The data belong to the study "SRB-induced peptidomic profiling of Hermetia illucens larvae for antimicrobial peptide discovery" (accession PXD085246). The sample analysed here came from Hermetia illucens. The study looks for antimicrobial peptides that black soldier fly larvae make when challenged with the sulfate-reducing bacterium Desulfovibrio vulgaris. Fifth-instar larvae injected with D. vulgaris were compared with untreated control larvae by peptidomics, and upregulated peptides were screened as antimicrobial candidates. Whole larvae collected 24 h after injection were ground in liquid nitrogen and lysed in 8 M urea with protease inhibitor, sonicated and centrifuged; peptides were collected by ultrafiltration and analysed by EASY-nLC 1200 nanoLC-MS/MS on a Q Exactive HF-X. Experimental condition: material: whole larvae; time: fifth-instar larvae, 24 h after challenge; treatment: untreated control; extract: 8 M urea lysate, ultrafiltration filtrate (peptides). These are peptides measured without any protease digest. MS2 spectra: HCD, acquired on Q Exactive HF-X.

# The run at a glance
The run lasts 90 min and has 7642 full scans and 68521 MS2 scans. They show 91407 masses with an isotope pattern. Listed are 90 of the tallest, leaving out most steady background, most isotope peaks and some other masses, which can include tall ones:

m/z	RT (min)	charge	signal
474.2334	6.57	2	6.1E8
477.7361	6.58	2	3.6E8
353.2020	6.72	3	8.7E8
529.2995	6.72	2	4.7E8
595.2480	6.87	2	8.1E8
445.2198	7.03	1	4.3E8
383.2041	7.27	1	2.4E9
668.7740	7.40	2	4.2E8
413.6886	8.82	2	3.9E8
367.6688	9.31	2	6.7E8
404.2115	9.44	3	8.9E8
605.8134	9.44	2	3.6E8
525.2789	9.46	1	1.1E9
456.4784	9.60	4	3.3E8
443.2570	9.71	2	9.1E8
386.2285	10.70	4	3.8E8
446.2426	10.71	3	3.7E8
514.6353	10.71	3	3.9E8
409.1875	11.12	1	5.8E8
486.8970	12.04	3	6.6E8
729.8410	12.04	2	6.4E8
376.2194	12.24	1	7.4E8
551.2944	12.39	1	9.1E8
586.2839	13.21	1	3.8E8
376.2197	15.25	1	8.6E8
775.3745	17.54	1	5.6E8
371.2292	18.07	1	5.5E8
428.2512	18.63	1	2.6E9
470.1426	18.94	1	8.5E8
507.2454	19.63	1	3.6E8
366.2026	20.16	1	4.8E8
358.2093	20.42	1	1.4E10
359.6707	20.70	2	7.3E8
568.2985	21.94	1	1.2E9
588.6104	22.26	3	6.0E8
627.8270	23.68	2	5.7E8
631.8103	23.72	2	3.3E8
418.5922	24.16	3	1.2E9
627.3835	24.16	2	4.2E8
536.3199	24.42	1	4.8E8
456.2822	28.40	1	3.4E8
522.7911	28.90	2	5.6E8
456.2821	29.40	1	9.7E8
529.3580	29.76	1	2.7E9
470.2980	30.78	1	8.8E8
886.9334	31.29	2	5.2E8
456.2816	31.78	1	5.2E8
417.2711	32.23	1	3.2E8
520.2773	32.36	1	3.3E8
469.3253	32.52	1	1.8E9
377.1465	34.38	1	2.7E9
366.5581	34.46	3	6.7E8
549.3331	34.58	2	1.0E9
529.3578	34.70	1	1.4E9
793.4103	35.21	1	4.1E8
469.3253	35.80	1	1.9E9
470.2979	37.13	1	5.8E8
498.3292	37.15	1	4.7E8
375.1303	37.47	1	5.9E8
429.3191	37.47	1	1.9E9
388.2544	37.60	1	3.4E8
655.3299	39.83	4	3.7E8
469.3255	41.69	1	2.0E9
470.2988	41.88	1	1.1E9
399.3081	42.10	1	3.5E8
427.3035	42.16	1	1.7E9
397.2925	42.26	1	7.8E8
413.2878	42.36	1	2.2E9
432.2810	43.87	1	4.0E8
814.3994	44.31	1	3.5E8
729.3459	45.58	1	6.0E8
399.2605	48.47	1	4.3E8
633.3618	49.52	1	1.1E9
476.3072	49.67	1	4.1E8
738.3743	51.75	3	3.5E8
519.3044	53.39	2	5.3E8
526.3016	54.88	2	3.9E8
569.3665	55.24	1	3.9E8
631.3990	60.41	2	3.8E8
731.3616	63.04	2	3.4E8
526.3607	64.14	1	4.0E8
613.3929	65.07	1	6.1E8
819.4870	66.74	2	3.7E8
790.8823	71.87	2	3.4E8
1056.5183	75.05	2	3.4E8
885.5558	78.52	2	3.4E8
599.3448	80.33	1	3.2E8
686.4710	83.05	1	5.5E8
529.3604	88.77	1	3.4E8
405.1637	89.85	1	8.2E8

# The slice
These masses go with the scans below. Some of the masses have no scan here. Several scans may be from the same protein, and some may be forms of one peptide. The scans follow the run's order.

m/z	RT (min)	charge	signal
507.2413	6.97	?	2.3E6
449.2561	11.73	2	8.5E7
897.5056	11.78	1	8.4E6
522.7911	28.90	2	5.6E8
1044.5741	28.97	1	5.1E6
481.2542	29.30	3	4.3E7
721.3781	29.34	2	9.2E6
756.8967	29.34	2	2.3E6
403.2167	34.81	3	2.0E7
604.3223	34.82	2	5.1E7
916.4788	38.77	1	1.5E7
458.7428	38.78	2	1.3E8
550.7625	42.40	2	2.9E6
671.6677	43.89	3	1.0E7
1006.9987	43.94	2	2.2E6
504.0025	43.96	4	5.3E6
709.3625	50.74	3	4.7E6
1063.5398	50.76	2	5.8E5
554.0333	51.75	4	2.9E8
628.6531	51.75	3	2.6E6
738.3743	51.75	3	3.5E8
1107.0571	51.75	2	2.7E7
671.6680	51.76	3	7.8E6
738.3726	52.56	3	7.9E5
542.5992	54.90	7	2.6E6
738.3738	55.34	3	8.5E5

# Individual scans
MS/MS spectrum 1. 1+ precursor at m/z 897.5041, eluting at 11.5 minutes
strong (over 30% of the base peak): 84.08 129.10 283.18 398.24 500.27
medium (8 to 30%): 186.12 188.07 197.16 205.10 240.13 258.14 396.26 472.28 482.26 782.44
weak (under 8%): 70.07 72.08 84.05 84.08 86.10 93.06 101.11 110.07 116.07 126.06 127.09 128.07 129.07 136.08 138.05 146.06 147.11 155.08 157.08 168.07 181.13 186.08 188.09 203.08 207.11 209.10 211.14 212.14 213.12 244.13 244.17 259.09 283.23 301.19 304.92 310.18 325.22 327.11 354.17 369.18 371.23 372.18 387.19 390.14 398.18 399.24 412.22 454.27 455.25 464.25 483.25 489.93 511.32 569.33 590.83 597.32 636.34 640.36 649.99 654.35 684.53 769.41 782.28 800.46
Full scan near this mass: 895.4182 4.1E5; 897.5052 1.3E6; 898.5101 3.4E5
Candidates:
1. KEELPGKP (prob. 99%)
Assignments: Imm-P at 70.07 | Imm-E-H2O at 84.05 | Imm-K-NH3 at 84.08 | Imm-L/I at 86.10 | a1 at 101.11 | y1 at 116.07 | y2 at 244.17 | b2 at 258.14 | y3-H2O at 283.18 | y3 at 301.19 | int. EEL-H2O at 354.17 | int. EEL at 372.18 | b3 at 387.19 | int. LPGK at 396.26 | y4 at 398.24 | a4 at 472.28 | b4-H2O at 482.26 | b4-NH3 at 483.25 | b4 at 500.27 | y5 at 511.32 | a5 at 569.33 | b5 at 597.32 | b6-H2O at 636.34 | y6 at 640.36 | b6 at 654.35 | y7 at 769.41 | b7 at 782.44

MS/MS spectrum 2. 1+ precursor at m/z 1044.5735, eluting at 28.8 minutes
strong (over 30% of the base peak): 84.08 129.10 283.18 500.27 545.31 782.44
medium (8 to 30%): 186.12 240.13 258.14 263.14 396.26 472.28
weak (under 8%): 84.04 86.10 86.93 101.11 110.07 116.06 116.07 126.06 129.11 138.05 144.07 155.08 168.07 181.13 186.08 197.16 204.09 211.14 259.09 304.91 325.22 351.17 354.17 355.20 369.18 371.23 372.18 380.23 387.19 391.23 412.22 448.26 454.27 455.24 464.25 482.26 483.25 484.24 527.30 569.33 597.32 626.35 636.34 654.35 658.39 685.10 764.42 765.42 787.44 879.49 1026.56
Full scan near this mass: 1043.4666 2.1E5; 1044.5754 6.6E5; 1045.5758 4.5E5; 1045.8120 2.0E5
Against scan 1, the neutral mass is about 147.07 Da heavier. Recurring here: scan 1's b2, b3, b4, b5, b6 and b7. Shifted by that mass: scan 1's y1 to 263.14 (y2 here), y2 to 391.23 (y3 here), y3 to 448.26 (y4 here), y4 to 545.31 (y5 here), y5 to 658.39 (y6 here).
Candidates:
1. KEELPGKPF (prob. 99%)
Assignments: Imm-E-H2O at 84.04 | Imm-K-NH3 at 84.08 | Imm-L/I at 86.10 | a1 at 101.11 | int. PG at 155.08 | int. GK at 186.12 | int. LP at 211.14 | b2 at 258.14 | int. EE at 259.09 | y2 at 263.14 | int. PGK at 283.18 | int. EEL-H2O at 354.17 | int. EEL at 372.18 | int. PGKP at 380.23 | b3 at 387.19 | y3 at 391.23 | int. LPGK at 396.26 | y4 at 448.26 | a4 at 472.28 | b4-H2O at 482.26 | b4-NH3 at 483.25 | b4 at 500.27 | y5 at 545.31 | a5 at 569.33 | b5 at 597.32 | a6 at 626.35 | b6-H2O at 636.34 | b6 at 654.35 | y6 at 658.39 | b7-H2O at 764.42 | b7-NH3 at 765.42 | b7 at 782.44 | y7 at 787.44 | b8 at 879.49 | precursor-H2O at 1026.56

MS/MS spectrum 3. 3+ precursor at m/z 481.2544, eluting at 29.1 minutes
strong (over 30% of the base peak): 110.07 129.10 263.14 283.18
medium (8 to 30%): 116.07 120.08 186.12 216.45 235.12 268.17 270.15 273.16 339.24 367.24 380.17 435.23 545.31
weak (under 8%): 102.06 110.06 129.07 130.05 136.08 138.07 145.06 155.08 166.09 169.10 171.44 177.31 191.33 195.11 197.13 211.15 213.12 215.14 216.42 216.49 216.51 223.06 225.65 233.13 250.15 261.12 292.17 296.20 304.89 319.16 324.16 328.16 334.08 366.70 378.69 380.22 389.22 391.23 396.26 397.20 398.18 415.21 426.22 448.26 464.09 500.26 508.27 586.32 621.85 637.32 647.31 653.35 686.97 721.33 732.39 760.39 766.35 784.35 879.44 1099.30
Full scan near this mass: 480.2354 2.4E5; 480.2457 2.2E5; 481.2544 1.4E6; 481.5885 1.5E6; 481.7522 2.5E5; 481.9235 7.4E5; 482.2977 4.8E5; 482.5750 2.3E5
Against scan 2, the neutral mass is about 397.18 Da heavier. Shared peaks include that scan's y2, y3, y4 and y5.
Candidates:
1. HPYKEELPGKPF (prob. 99%)
Assignments: Imm-E at 102.06 | Imm-H at 110.07 | Imm-F at 120.08 | Imm-Y at 136.08 | int. PG at 155.08 | y1 at 166.09 | int. GK at 186.12 | int. LP at 211.15 | int. PY-CO at 233.13 | b2 at 235.12 | int. PY at 261.12 | y2 at 263.14 | int. LPG at 268.17 | y5^2 at 273.16 | int. PGK at 283.18 | int. YK at 292.17 | b5-H2O^2 at 319.16 | b5^2 at 328.16 | b3-H2O at 380.17 | y3 at 391.23 | int. LPGK at 396.26 | b3 at 398.18 | y4 at 448.26 | b4-H2O at 508.27 | y5 at 545.31 | b5-H2O at 637.32 | int. PYKEE at 647.31 | int. PYKEEL at 760.39 | b6-H2O at 766.35 | b7-H2O at 879.44

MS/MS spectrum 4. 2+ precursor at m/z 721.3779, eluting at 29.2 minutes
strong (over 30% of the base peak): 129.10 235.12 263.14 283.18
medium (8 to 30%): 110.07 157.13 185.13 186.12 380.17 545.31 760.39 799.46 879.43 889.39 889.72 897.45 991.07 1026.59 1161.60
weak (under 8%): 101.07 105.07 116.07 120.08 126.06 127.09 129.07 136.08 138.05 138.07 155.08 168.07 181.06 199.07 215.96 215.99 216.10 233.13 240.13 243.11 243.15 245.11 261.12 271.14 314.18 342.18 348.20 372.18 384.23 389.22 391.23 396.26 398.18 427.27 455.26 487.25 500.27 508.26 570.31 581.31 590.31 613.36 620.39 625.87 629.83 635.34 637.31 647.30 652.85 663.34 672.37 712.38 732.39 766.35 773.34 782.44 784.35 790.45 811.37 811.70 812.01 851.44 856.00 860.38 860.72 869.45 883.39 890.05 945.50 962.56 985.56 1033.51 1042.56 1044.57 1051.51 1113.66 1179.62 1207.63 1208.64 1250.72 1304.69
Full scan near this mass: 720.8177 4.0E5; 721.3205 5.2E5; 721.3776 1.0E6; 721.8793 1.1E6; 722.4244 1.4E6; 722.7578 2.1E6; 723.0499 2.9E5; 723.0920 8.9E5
Same neutral mass as scan 3, at another charge and at about the same time. Shared peaks include that scan's b2, b3, y2, y3 and y5.
Candidates:
1. HPYKEELPGKPF (prob. 99%)
Assignments: Imm-H at 110.07 | Imm-F at 120.08 | int. PG-CO at 127.09 | Imm-Y at 136.08 | int. PG at 155.08 | int. GK at 186.12 | int. PY-CO at 233.13 | b2 at 235.12 | int. PY at 261.12 | y2 at 263.14 | int. PGK at 283.18 | int. EEL at 372.18 | b3-H2O at 380.17 | int. PYK at 389.22 | y3 at 391.23 | int. LPGK at 396.26 | b3 at 398.18 | int. KEEL at 500.27 | b4-H2O at 508.26 | y5 at 545.31 | b10-H2O^2 at 581.31 | b10^2 at 590.31 | b11-H2O^2 at 629.83 | b5-H2O at 637.31 | int. PYKEE at 647.30 | y11^2 at 652.85 | precursor-H2O^2 at 712.38 | int. PYKEEL at 760.39 | b6-H2O at 766.35 | b6 at 784.35 | a7 at 869.45 | b7-H2O at 879.43 | b7 at 897.45 | b9-H2O at 1033.51 | y9 at 1044.57 | b9 at 1051.51 | b10-H2O at 1161.60 | b10 at 1179.62 | y10 at 1207.63 | y10 isotope at 1208.64 | y11 at 1304.69

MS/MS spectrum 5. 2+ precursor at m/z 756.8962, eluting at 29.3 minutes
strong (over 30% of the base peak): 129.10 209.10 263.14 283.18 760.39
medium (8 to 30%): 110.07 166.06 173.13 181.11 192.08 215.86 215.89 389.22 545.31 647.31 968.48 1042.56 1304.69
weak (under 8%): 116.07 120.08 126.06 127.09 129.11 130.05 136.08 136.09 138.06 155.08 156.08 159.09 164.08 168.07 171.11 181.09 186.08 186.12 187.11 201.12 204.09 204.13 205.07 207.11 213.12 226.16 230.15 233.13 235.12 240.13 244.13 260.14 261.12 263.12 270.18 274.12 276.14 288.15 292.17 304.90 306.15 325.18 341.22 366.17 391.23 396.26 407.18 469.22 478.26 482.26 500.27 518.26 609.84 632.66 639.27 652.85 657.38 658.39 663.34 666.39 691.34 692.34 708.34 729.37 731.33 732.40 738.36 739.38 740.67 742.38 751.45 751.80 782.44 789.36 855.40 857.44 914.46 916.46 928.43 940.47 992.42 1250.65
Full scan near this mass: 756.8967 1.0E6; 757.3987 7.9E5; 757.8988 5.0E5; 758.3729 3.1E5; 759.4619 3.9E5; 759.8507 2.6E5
Against scan 3, this peptide measures about 71.04 Da heavier. Recurring here: that scan's y2, y3 and y5. Shifted by that mass: that scan's b2 to 306.15 (b3 here), b3 to 469.22 (b4 here).
Candidates:
1. AHPYKEELPGKPF (prob. 99%)
Assignments: Imm-H at 110.07 | Imm-F at 120.08 | int. PG-CO at 127.09 | Imm-Y at 136.08 | int. PG at 155.08 | a2 at 181.11 | int. GK at 186.12 | b2 at 209.10 | int. KP at 226.16 | int. PY-CO at 233.13 | int. HP at 235.12 | int. PY at 261.12 | y2 at 263.14 | int. PGK at 283.18 | b3-H2O at 288.15 | int. YK at 292.17 | b3 at 306.15 | int. PYK at 389.22 | y3 at 391.23 | b4 at 469.22 | int. PYKE at 518.26 | y5 at 545.31 | y11^2 at 652.85 | y6 at 658.39 | b6-H2O at 708.34 | int. PYKEEL at 760.39 | b7 at 855.40 | b8 at 968.48 | b11 at 1250.65 | y11 at 1304.69

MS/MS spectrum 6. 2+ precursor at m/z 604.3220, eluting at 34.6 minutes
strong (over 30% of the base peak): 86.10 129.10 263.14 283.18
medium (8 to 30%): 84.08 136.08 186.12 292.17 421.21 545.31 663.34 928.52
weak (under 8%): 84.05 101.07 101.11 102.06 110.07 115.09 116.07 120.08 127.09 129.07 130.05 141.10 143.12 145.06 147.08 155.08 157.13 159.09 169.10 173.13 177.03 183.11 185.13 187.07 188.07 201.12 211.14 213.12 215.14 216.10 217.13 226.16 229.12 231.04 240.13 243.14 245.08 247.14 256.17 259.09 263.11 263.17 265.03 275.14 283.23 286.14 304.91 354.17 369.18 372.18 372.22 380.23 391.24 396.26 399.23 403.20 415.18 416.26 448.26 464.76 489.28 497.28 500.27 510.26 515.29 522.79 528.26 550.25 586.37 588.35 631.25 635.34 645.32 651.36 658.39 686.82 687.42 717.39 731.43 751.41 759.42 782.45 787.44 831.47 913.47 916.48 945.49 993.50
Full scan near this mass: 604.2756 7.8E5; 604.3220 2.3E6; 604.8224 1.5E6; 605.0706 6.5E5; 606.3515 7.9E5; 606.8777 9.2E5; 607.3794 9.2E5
Compared with scan 2, this peptide measures about 163.06 Da heavier. Shared peaks include that scan's y2, y3, y4, y5, y6 and y7. Moved by the same mass: scan 2's b2 to 421.21 (b3 here), b3 to 550.25 (b4 here), b4 to 663.34 (b5 here).
Candidates:
1. YKEELPGKPF (prob. 99%)
Assignments: Imm-E-H2O at 84.05 | Imm-K-NH3 at 84.08 | Imm-L/I at 86.10 | Imm-K at 101.11 | Imm-E at 102.06 | Imm-F at 120.08 | Imm-Y at 136.08 | y2 at 263.14 | b2-NH3 at 275.14 | int. PGK at 283.18 | b2 at 292.17 | int. EEL-H2O at 354.17 | int. EEL at 372.18 | int. PGKP at 380.23 | y3 at 391.24 | int. LPGK at 396.26 | b3-H2O at 403.20 | b3 at 421.21 | y4 at 448.26 | int. KEEL at 500.27 | y9^2 at 522.79 | y5 at 545.31 | b4 at 550.25 | a5 at 635.34 | b5-H2O at 645.32 | y6 at 658.39 | b5 at 663.34 | y7 at 787.44 | y8 at 916.48

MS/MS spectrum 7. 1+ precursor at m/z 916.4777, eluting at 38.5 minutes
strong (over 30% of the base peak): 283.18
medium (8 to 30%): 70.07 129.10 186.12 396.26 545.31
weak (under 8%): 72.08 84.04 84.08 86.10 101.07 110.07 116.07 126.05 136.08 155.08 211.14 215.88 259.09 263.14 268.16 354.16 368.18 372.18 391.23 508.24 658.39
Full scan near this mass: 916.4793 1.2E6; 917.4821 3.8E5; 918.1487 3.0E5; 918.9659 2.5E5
Against scan 2, the neutral mass is about 128.10 Da lighter. The peaks in common include that scan's y2, y3, y5 and y6. Moved by the same mass: that scan's b3 to 259.09 (b2 here), b4 to 372.18 (b3 here).
Candidates:
1. EELPGKPF (prob. 99%)
Assignments: Imm-P at 70.07 | Imm-E-H2O at 84.04 | Imm-K-NH3 at 84.08 | Imm-L/I at 86.10 | b2 at 259.09 | y2 at 263.14 | int. LPG at 268.16 | int. PGK at 283.18 | b3 at 372.18 | y3 at 391.23 | int. LPGK at 396.26 | b5-H2O at 508.24 | y5 at 545.31 | y6 at 658.39

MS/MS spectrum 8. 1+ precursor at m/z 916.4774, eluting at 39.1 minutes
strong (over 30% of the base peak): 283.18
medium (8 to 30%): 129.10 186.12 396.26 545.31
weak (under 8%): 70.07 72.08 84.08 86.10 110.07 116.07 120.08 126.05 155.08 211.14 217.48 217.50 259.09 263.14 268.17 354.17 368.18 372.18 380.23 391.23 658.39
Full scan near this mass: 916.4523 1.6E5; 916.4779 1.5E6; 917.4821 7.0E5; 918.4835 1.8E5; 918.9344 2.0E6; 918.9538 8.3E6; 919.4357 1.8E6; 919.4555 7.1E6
Same precursor as scan 7. Shared peaks include scan 7's b2, b3, y2, y3, y5 and y6.
Candidates:
1. EELPGKPF (prob. 99%)
Assignments: Imm-P at 70.07 | Imm-K-NH3 at 84.08 | Imm-L/I at 86.10 | Imm-F at 120.08 | b2 at 259.09 | y2 at 263.14 | int. LPG at 268.17 | int. PGK at 283.18 | b3 at 372.18 | int. PGKP at 380.23 | y3 at 391.23 | int. LPGK at 396.26 | y5 at 545.31 | y6 at 658.39

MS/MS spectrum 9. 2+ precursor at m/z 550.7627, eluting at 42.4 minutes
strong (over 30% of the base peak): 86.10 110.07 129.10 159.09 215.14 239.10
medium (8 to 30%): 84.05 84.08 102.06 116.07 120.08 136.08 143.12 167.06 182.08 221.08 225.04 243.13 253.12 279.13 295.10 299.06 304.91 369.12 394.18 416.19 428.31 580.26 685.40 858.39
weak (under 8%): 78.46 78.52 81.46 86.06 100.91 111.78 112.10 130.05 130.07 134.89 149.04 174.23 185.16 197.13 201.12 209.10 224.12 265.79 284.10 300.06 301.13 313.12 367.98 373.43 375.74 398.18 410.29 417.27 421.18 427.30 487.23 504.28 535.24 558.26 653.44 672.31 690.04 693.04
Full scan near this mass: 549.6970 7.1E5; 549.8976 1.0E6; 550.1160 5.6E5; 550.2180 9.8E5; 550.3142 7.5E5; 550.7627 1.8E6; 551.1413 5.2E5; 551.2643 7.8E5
Candidates:
1. LEWNAAHPY (prob. 99%)
Assignments: Imm-E-H2O at 84.05 | Imm-L/I at 86.10 | Imm-E at 102.06 | Imm-H at 110.07 | Imm-Y at 136.08 | Imm-W at 159.09 | y1 at 182.08 | int. AH at 209.10 | a2 at 215.14 | b2 at 243.13 | y2 at 279.13 | int. WN at 301.13 | int. NAAH at 394.18 | y3-H2O at 398.18 | y3 at 416.19 | y7-NH3^2 at 421.18 | y4 at 487.23 | y5 at 558.26 | y6 at 672.31 | y7 at 858.39

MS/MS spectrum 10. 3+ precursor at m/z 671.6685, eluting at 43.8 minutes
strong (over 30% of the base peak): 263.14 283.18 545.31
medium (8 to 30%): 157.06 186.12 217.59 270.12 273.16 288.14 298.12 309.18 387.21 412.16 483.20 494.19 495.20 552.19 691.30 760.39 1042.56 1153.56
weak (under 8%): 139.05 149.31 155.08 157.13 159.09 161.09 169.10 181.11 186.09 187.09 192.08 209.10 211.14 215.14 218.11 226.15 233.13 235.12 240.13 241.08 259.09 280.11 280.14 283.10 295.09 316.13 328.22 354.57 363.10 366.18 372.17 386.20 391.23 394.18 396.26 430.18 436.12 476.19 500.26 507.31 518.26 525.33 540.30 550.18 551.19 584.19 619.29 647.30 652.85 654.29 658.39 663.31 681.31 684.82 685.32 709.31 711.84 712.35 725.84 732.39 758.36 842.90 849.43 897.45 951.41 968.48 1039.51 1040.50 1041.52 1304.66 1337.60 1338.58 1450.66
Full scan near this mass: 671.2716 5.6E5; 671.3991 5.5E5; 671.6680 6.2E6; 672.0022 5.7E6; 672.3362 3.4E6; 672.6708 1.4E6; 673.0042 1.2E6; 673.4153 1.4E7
Against scan 5, the neutral mass is about 500.21 Da heavier. The peaks in common include scan 5's y2, y3, y5, y6, y11 and y11^2. Shifted by that mass: scan 5's b2 to 709.31 (b6 here).
Candidates:
1. EWNAAHPYKEELPGKPF (prob. 90%)
Assignments: Imm-W at 159.09 | y2 at 263.14 | y5^2 at 273.16 | int. AAH at 280.14 | int. PGK at 283.18 | a2 at 288.14 | b2-H2O at 298.12 | b2 at 316.13 | y3 at 391.23 | int. NAAH at 394.18 | int. LPGK at 396.26 | b3-H2O at 412.16 | b3 at 430.18 | b4-H2O at 483.20 | int. PYKE at 518.26 | y5 at 545.31 | int. PYKEE at 647.30 | y11^2 at 652.85 | y6 at 658.39 | a6 at 681.31 | b6-H2O at 691.30 | b6 at 709.31 | b12-H2O^2 at 725.84 | int. PYKEEL at 760.39 | y15^2 at 849.43 | b8-H2O at 951.41 | y11 at 1304.66 | b11-H2O at 1337.60 | b11-NH3 at 1338.58 | b12-H2O at 1450.66

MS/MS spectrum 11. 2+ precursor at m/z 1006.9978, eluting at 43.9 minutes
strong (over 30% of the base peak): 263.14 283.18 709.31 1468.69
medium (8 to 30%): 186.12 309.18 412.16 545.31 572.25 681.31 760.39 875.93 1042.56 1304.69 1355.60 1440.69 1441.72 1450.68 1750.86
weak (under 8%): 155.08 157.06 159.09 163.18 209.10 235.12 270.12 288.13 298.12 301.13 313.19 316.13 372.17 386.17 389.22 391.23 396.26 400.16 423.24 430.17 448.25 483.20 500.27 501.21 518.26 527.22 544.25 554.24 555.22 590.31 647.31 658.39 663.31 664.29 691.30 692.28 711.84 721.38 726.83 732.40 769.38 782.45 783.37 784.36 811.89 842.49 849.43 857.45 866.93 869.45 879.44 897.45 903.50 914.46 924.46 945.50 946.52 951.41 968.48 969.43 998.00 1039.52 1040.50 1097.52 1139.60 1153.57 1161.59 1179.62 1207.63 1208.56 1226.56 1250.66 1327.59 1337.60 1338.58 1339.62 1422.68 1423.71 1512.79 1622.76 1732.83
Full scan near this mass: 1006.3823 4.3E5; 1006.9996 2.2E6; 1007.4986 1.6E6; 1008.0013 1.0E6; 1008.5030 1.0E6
Same neutral mass as scan 10, in a different charge state and at about the same time. Recurring here: that scan's b3, b6, y2, y3, y5, y6, y11 and y15^2.
Candidates:
1. EWNAAHPYKEELPGKPF (prob. 99%)
Assignments: int. PG at 155.08 | Imm-W at 159.09 | int. GK at 186.12 | int. AH at 209.10 | int. HP at 235.12 | y2 at 263.14 | int. PGK at 283.18 | a2 at 288.13 | b2-H2O at 298.12 | int. WN at 301.13 | b2 at 316.13 | int. PYK at 389.22 | y3 at 391.23 | int. LPGK at 396.26 | b3-H2O at 412.16 | b3 at 430.17 | y4 at 448.25 | b4-H2O at 483.20 | int. KEEL at 500.27 | b4 at 501.21 | int. PYKE at 518.26 | a5 at 544.25 | y5 at 545.31 | b5-H2O at 554.24 | b5-NH3 at 555.22 | b5 at 572.25 | int. PYKEE at 647.31 | y6 at 658.39 | a6 at 681.31 | b6-H2O at 691.30 | b6-NH3 at 692.28 | b6 at 709.31 | y12^2 at 721.38 | int. PYKEEL at 760.39 | b13^2 at 783.37 | y15^2 at 849.43 | b15-H2O^2 at 866.93 | b15^2 at 875.93 | b16^2 at 924.46 | b8-H2O at 951.41 | b8 at 969.43 | precursor-H2O^2 at 998.00 | b9 at 1097.52 | y10 at 1207.63 | b10-H2O at 1208.56 | b10 at 1226.56 | y11 at 1304.69 | b11-H2O at 1337.60 | b11-NH3 at 1338.58 | b11 at 1355.60 | a12 at 1440.69 | b12-H2O at 1450.68 | b12 at 1468.69 | y13 at 1512.79 | b14 at 1622.76 | b15-H2O at 1732.83 | b15 at 1750.86

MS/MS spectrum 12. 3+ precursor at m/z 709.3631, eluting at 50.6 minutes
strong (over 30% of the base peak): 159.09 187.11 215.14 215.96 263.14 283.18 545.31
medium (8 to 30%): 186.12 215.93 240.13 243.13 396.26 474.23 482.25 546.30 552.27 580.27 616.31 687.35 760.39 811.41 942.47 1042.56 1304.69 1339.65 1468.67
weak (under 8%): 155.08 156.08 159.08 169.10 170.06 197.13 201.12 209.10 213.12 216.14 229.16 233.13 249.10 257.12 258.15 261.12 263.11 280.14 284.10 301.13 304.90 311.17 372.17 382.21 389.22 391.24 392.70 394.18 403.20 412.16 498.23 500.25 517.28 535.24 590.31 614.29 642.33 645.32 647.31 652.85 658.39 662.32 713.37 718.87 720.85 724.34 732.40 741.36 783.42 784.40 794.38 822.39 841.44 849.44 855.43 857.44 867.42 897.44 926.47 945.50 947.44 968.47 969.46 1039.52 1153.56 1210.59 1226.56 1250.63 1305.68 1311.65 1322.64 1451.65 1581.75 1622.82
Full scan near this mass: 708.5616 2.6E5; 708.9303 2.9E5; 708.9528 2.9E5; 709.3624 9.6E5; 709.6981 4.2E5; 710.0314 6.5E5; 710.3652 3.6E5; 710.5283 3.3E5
Against scan 10, the neutral mass is about 113.08 Da heavier. Recurring here: scan 10's y2, y3, y5, y6, y11, y11^2 and y15^2. Shifted by that mass: scan 10's b6 to 822.39 (b7 here).
Candidates:
1. LEWNAAHPYKEELPGKPF (prob. 99%)
Assignments: Imm-W at 159.09 | a2 at 215.14 | b2 at 243.13 | int. NAA at 257.12 | y2 at 263.14 | int. AAH at 280.14 | int. PGK at 283.18 | int. WNA at 372.17 | int. PYK at 389.22 | y3 at 391.24 | int. LPGK at 396.26 | y5 at 545.31 | b5 at 614.29 | int. PYKEE at 647.31 | y11^2 at 652.85 | y6 at 658.39 | int. PYKEEL at 760.39 | y14-H2O^2 at 783.42 | b7 at 822.39 | y15^2 at 849.44 | y16^2 at 942.47 | b10 at 1210.59 | y11 at 1304.69 | a11 at 1311.65 | b11-NH3 at 1322.64 | b11 at 1339.65 | b12-NH3 at 1451.65 | b12 at 1468.67 | b13 at 1581.75

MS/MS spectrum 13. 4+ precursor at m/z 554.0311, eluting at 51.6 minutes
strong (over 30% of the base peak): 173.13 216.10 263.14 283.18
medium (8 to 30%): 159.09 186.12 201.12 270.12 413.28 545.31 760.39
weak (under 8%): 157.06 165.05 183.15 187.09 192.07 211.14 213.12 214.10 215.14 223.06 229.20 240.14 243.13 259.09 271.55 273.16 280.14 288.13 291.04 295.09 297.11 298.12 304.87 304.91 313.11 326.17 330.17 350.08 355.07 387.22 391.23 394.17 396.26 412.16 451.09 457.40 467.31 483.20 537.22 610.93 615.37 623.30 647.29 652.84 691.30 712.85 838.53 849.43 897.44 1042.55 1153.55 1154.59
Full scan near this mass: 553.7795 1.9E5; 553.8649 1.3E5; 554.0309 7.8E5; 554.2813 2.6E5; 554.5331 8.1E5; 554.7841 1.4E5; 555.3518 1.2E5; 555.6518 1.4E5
Against scan 12, the neutral mass is about 87.03 Da heavier. Shared peaks include that scan's y2, y3, y5, y11^2 and y15^2. Shifted by that mass: scan 12's b2 to 330.17 (b3 here).
Candidates:
1. SLEWNAAHPYKEELPGKPF (prob. 90%)
Assignments: Imm-W at 159.09 | a2 at 173.13 | int. LP-CO at 183.15 | int. GK at 186.12 | b2 at 201.12 | int. LP at 211.14 | int. LE-CO at 215.14 | int. LE at 243.13 | int. EE at 259.09 | y2 at 263.14 | y5^2 at 273.16 | int. AAH at 280.14 | int. PGK at 283.18 | b3 at 330.17 | y3 at 391.23 | int. LPGK at 396.26 | y5 at 545.31 | y11^2 at 652.84 | int. PYKEEL at 760.39 | y15^2 at 849.43

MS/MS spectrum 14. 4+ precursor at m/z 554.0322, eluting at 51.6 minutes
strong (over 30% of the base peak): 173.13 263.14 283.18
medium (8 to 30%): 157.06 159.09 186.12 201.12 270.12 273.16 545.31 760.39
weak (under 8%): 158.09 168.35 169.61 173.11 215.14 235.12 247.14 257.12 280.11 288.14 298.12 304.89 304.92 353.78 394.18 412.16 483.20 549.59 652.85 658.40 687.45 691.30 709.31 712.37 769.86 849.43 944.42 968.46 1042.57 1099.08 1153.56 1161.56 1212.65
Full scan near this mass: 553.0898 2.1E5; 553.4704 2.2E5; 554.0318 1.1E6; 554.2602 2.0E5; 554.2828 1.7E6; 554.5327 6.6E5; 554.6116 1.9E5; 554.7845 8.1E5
The same precursor as scan 13 and at about the same time. Shared peaks include that scan's b2, y2, y5, y5^2, y11^2 and y15^2.
Candidates:
1. SLEWNAAHPYKEELPGKPF (prob. 90%)
Assignments: Imm-W at 159.09 | a2 at 173.13 | int. GK at 186.12 | b2 at 201.12 | int. HP at 235.12 | int. NAA at 257.12 | y2 at 263.14 | y5^2 at 273.16 | int. PGK at 283.18 | int. NAAH at 394.18 | y5 at 545.31 | y11^2 at 652.85 | y6 at 658.40 | y12-H2O^2 at 712.37 | int. PYKEEL at 760.39 | y15^2 at 849.43

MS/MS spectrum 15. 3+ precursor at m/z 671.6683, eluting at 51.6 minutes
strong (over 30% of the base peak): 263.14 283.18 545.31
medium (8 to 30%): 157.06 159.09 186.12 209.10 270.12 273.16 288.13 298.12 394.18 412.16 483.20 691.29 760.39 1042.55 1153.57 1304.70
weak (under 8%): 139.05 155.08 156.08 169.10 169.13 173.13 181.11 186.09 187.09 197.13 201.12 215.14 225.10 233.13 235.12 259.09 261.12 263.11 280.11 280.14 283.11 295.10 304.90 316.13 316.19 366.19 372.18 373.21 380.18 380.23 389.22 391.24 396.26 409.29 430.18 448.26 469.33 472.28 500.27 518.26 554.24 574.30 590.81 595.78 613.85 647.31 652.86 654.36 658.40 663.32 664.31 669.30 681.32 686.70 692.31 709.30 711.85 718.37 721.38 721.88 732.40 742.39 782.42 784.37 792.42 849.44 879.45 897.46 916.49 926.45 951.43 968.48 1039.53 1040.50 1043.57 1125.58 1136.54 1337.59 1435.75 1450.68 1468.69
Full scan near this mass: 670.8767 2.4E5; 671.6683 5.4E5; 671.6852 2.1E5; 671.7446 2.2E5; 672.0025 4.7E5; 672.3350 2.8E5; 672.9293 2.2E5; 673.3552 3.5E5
Same precursor as scan 10, but 8 min later. Recurring here: scan 10's b6, y2, y3, y5, y5^2, y6, y11^2 and y15^2.
Candidates:
1. EWNAAHPYKEELPGKPF (prob. 99%)
Assignments: int. PG at 155.08 | Imm-W at 159.09 | int. AH-CO at 181.11 | int. NA at 186.09 | int. GK at 186.12 | int. AH at 209.10 | int. PY-CO at 233.13 | int. HP at 235.12 | int. EE at 259.09 | int. PY at 261.12 | y2 at 263.14 | y5^2 at 273.16 | int. AAH at 280.14 | int. PGK at 283.18 | a2 at 288.13 | b2-H2O at 298.12 | b2 at 316.13 | int. EEL at 372.18 | int. PGKP at 380.23 | int. PYK at 389.22 | y3 at 391.24 | int. NAAH at 394.18 | int. LPGK at 396.26 | b3-H2O at 412.16 | b3 at 430.18 | y4 at 448.26 | b4-H2O at 483.20 | int. PYKE at 518.26 | y5 at 545.31 | b5-H2O at 554.24 | int. PYKEE at 647.31 | y11^2 at 652.86 | y6 at 658.40 | b11-H2O^2 at 669.30 | a6 at 681.32 | b6-H2O at 691.29 | b6 at 709.30 | y12^2 at 721.38 | y12^2 isotope at 721.88 | int. PYKEEL at 760.39 | y14^2 at 792.42 | y15^2 at 849.44 | y8 at 916.49 | b8-H2O at 951.43 | y11 at 1304.70 | b11-H2O at 1337.59 | b12-H2O at 1450.68 | b12 at 1468.69

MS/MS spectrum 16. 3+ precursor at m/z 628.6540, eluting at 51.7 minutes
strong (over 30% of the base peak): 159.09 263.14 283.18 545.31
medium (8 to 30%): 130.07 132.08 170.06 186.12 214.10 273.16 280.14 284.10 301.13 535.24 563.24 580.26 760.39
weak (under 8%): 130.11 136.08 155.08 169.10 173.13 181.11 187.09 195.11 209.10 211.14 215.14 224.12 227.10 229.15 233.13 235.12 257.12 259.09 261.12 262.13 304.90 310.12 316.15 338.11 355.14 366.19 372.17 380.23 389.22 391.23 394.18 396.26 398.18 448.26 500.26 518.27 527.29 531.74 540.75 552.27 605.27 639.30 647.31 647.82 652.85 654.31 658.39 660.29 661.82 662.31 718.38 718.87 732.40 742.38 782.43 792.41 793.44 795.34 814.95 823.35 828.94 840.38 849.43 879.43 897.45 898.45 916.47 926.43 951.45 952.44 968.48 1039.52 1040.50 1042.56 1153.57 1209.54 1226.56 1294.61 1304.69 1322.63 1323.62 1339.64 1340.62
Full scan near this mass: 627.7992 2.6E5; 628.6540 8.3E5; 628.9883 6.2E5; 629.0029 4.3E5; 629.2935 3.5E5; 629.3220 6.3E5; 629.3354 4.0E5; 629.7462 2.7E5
Against scan 11, the neutral mass is about 129.04 Da lighter. The peaks in common include scan 11's y2, y3, y4, y5, y6, y11 and y15^2. Moved by the same mass: that scan's b3 to 301.13 (b2 here), b4 to 372.17 (b3 here), b6 to 580.26 (b5 here), b8 to 840.38 (b7 here), b9 to 968.48 (b8 here).
Candidates:
1. WNAAHPYKEELPGKPF (prob. 99%)
Assignments: Imm-Y at 136.08 | int. PG at 155.08 | Imm-W at 159.09 | int. AH-CO at 181.11 | int. GK at 186.12 | int. AH at 209.10 | int. LP at 211.14 | int. PY-CO at 233.13 | int. HP at 235.12 | int. NAA at 257.12 | int. EE at 259.09 | int. PY at 261.12 | y2 at 263.14 | y5^2 at 273.16 | int. AAH at 280.14 | int. PGK at 283.18 | b2-NH3 at 284.10 | b2 at 301.13 | b3-NH3 at 355.14 | b3 at 372.17 | int. PGKP at 380.23 | int. PYK at 389.22 | y3 at 391.23 | int. NAAH at 394.18 | int. LPGK at 396.26 | int. HPY at 398.18 | y4 at 448.26 | b9-NH3^2 at 540.75 | y5 at 545.31 | a5 at 552.27 | b5-NH3 at 563.24 | b5 at 580.26 | b10-NH3^2 at 605.27 | int. PYKEE at 647.31 | y11^2 at 652.85 | y6 at 658.39 | b6-NH3 at 660.29 | b11-NH3^2 at 661.82 | int. PYKEEL at 760.39 | y14^2 at 792.41 | b7-NH3 at 823.35 | b7 at 840.38 | y15^2 at 849.43 | y8 at 916.47 | b8-NH3 at 951.45 | b8 at 968.48 | b10-NH3 at 1209.54 | b10 at 1226.56 | y11 at 1304.69 | b11 at 1339.64

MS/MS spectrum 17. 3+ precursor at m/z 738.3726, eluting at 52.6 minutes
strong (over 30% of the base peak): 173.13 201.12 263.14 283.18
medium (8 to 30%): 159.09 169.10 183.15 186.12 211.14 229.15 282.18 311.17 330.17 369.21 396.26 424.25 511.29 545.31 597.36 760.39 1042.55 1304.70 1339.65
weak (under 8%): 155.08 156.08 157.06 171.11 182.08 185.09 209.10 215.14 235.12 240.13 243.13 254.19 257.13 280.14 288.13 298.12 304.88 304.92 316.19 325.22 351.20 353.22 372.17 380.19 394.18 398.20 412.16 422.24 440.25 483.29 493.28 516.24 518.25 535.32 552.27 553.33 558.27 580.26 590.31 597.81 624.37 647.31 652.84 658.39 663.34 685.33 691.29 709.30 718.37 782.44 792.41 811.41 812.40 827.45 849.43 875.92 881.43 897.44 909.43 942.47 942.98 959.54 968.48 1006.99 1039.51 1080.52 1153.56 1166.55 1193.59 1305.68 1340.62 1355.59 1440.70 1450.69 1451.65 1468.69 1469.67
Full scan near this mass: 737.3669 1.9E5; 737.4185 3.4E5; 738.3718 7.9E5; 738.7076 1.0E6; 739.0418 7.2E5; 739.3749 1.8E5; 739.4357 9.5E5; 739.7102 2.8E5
The same neutral mass as scan 13, in a different charge state. Recurring here: that scan's b2, b3, y2, y5, y11^2 and y15^2.
Candidates:
1. SLEWNAAHPYKEELPGKPF (prob. 90%)
Assignments: Imm-W at 159.09 | a2 at 173.13 | b2 at 201.12 | int. NAA at 257.13 | y2 at 263.14 | int. AAH at 280.14 | int. PGK at 283.18 | b3 at 330.17 | int. WNA at 372.17 | int. NAAH at 394.18 | int. LPGK at 396.26 | b4 at 516.24 | y5 at 545.31 | int. PYKEE at 647.31 | y11^2 at 652.84 | y6 at 658.39 | int. PYKEEL at 760.39 | y14^2 at 792.41 | y15^2 at 849.43 | a8 at 881.43 | b8 at 909.43 | y16^2 at 942.47 | y17^2 at 1006.99 | y11 at 1304.70

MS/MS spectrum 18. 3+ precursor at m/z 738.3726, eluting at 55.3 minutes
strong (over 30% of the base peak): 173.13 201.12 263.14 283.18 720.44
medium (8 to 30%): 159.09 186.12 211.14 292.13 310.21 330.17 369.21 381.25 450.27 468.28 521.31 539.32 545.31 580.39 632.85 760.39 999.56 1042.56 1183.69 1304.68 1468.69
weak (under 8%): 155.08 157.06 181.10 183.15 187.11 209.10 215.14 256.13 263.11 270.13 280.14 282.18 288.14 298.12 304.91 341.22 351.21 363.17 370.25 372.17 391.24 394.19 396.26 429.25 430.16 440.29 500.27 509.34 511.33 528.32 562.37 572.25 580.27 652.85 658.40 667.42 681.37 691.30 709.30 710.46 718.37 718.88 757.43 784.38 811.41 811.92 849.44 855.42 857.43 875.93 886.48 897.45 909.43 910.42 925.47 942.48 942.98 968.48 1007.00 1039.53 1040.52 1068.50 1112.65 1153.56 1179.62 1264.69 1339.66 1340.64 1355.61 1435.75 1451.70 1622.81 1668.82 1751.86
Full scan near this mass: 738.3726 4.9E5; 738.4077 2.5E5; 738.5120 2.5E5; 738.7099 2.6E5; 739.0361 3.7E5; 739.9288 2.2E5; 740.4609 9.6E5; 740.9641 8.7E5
The same precursor as scan 17, but 3 min later. Recurring here: that scan's y2, y5, y6, y11, y11^2, y15^2, y16^2 and y17^2.
Candidates:
1. SLEWNAAHPYKEELPGKPF (prob. 90%)
Assignments: Imm-W at 159.09 | a2 at 173.13 | b2 at 201.12 | y2 at 263.14 | int. AAH at 280.14 | int. PGK at 283.18 | b3 at 330.17 | int. WNA at 372.17 | y3 at 391.24 | int. NAAH at 394.19 | int. LPGK at 396.26 | y5 at 545.31 | y11^2 at 652.85 | y6 at 658.40 | int. PYKEEL at 760.39 | y15^2 at 849.44 | b8 at 909.43 | y16^2 at 942.48 | y16^2 isotope at 942.98 | y17^2 at 1007.00 | y11 at 1304.68 | b14 at 1668.82

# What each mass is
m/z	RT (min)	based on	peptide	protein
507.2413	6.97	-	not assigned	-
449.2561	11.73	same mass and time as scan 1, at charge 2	KEELPGKP	Pupal cuticle protein Edg-78E (A0A7R8V147)
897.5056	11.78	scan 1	KEELPGKP	Pupal cuticle protein Edg-78E (A0A7R8V147)
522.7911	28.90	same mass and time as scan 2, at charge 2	KEELPGKPF	Pupal cuticle protein Edg-78E (A0A7R8V147)
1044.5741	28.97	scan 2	KEELPGKPF	Pupal cuticle protein Edg-78E (A0A7R8V147)
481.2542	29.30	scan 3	HPYKEELPGKPF	Pupal cuticle protein Edg-78E (A0A7R8V147)
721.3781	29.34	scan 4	HPYKEELPGKPF	Pupal cuticle protein Edg-78E (A0A7R8V147)
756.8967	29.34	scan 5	AHPYKEELPGKPF	Pupal cuticle protein Edg-78E (A0A7R8V147)
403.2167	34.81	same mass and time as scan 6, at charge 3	YKEELPGKPF	Pupal cuticle protein Edg-78E (A0A7R8V147)
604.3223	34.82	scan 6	YKEELPGKPF	Pupal cuticle protein Edg-78E (A0A7R8V147)
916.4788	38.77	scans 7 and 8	EELPGKPF	Pupal cuticle protein Edg-78E (A0A7R8V147)
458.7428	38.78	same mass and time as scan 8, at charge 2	EELPGKPF	Pupal cuticle protein Edg-78E (A0A7R8V147)
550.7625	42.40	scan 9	LEWNAAHPY	Pupal cuticle protein Edg-78E (A0A7R8V147)
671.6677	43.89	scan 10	EWNAAHPYKEELPGKPF	Pupal cuticle protein Edg-78E (A0A7R8V147)
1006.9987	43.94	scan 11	EWNAAHPYKEELPGKPF	Pupal cuticle protein Edg-78E (A0A7R8V147)
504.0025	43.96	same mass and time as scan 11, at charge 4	EWNAAHPYKEELPGKPF	Pupal cuticle protein Edg-78E (A0A7R8V147)
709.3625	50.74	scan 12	LEWNAAHPYKEELPGKPF	Pupal cuticle protein Edg-78E (A0A7R8V147)
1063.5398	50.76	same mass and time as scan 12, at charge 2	LEWNAAHPYKEELPGKPF	Pupal cuticle protein Edg-78E (A0A7R8V147)
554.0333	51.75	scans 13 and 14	SLEWNAAHPYKEELPGKPF	Pupal cuticle protein Edg-78E (A0A7R8V147)
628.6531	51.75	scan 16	WNAAHPYKEELPGKPF	Pupal cuticle protein Edg-78E (A0A7R8V147)
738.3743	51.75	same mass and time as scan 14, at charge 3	SLEWNAAHPYKEELPGKPF	Pupal cuticle protein Edg-78E (A0A7R8V147)
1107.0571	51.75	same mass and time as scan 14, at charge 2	SLEWNAAHPYKEELPGKPF	Pupal cuticle protein Edg-78E (A0A7R8V147)
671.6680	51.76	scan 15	EWNAAHPYKEELPGKPF	Pupal cuticle protein Edg-78E (A0A7R8V147)
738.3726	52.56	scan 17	SLEWNAAHPYKEELPGKPF	Pupal cuticle protein Edg-78E (A0A7R8V147)
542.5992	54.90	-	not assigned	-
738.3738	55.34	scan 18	SLEWNAAHPYKEELPGKPF	Pupal cuticle protein Edg-78E (A0A7R8V147)

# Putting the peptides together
- Scans 1, 2, 3, 4, 5, 6, 7, 8, 9, 10, 11, 12, 13, 14, 15, 16, 17 and 18: 11 peptides of Pupal cuticle protein Edg-78E (HERILL_LOCUS13155, A0A7R8V147). These scans cover residues 112-130 of its 130 residues.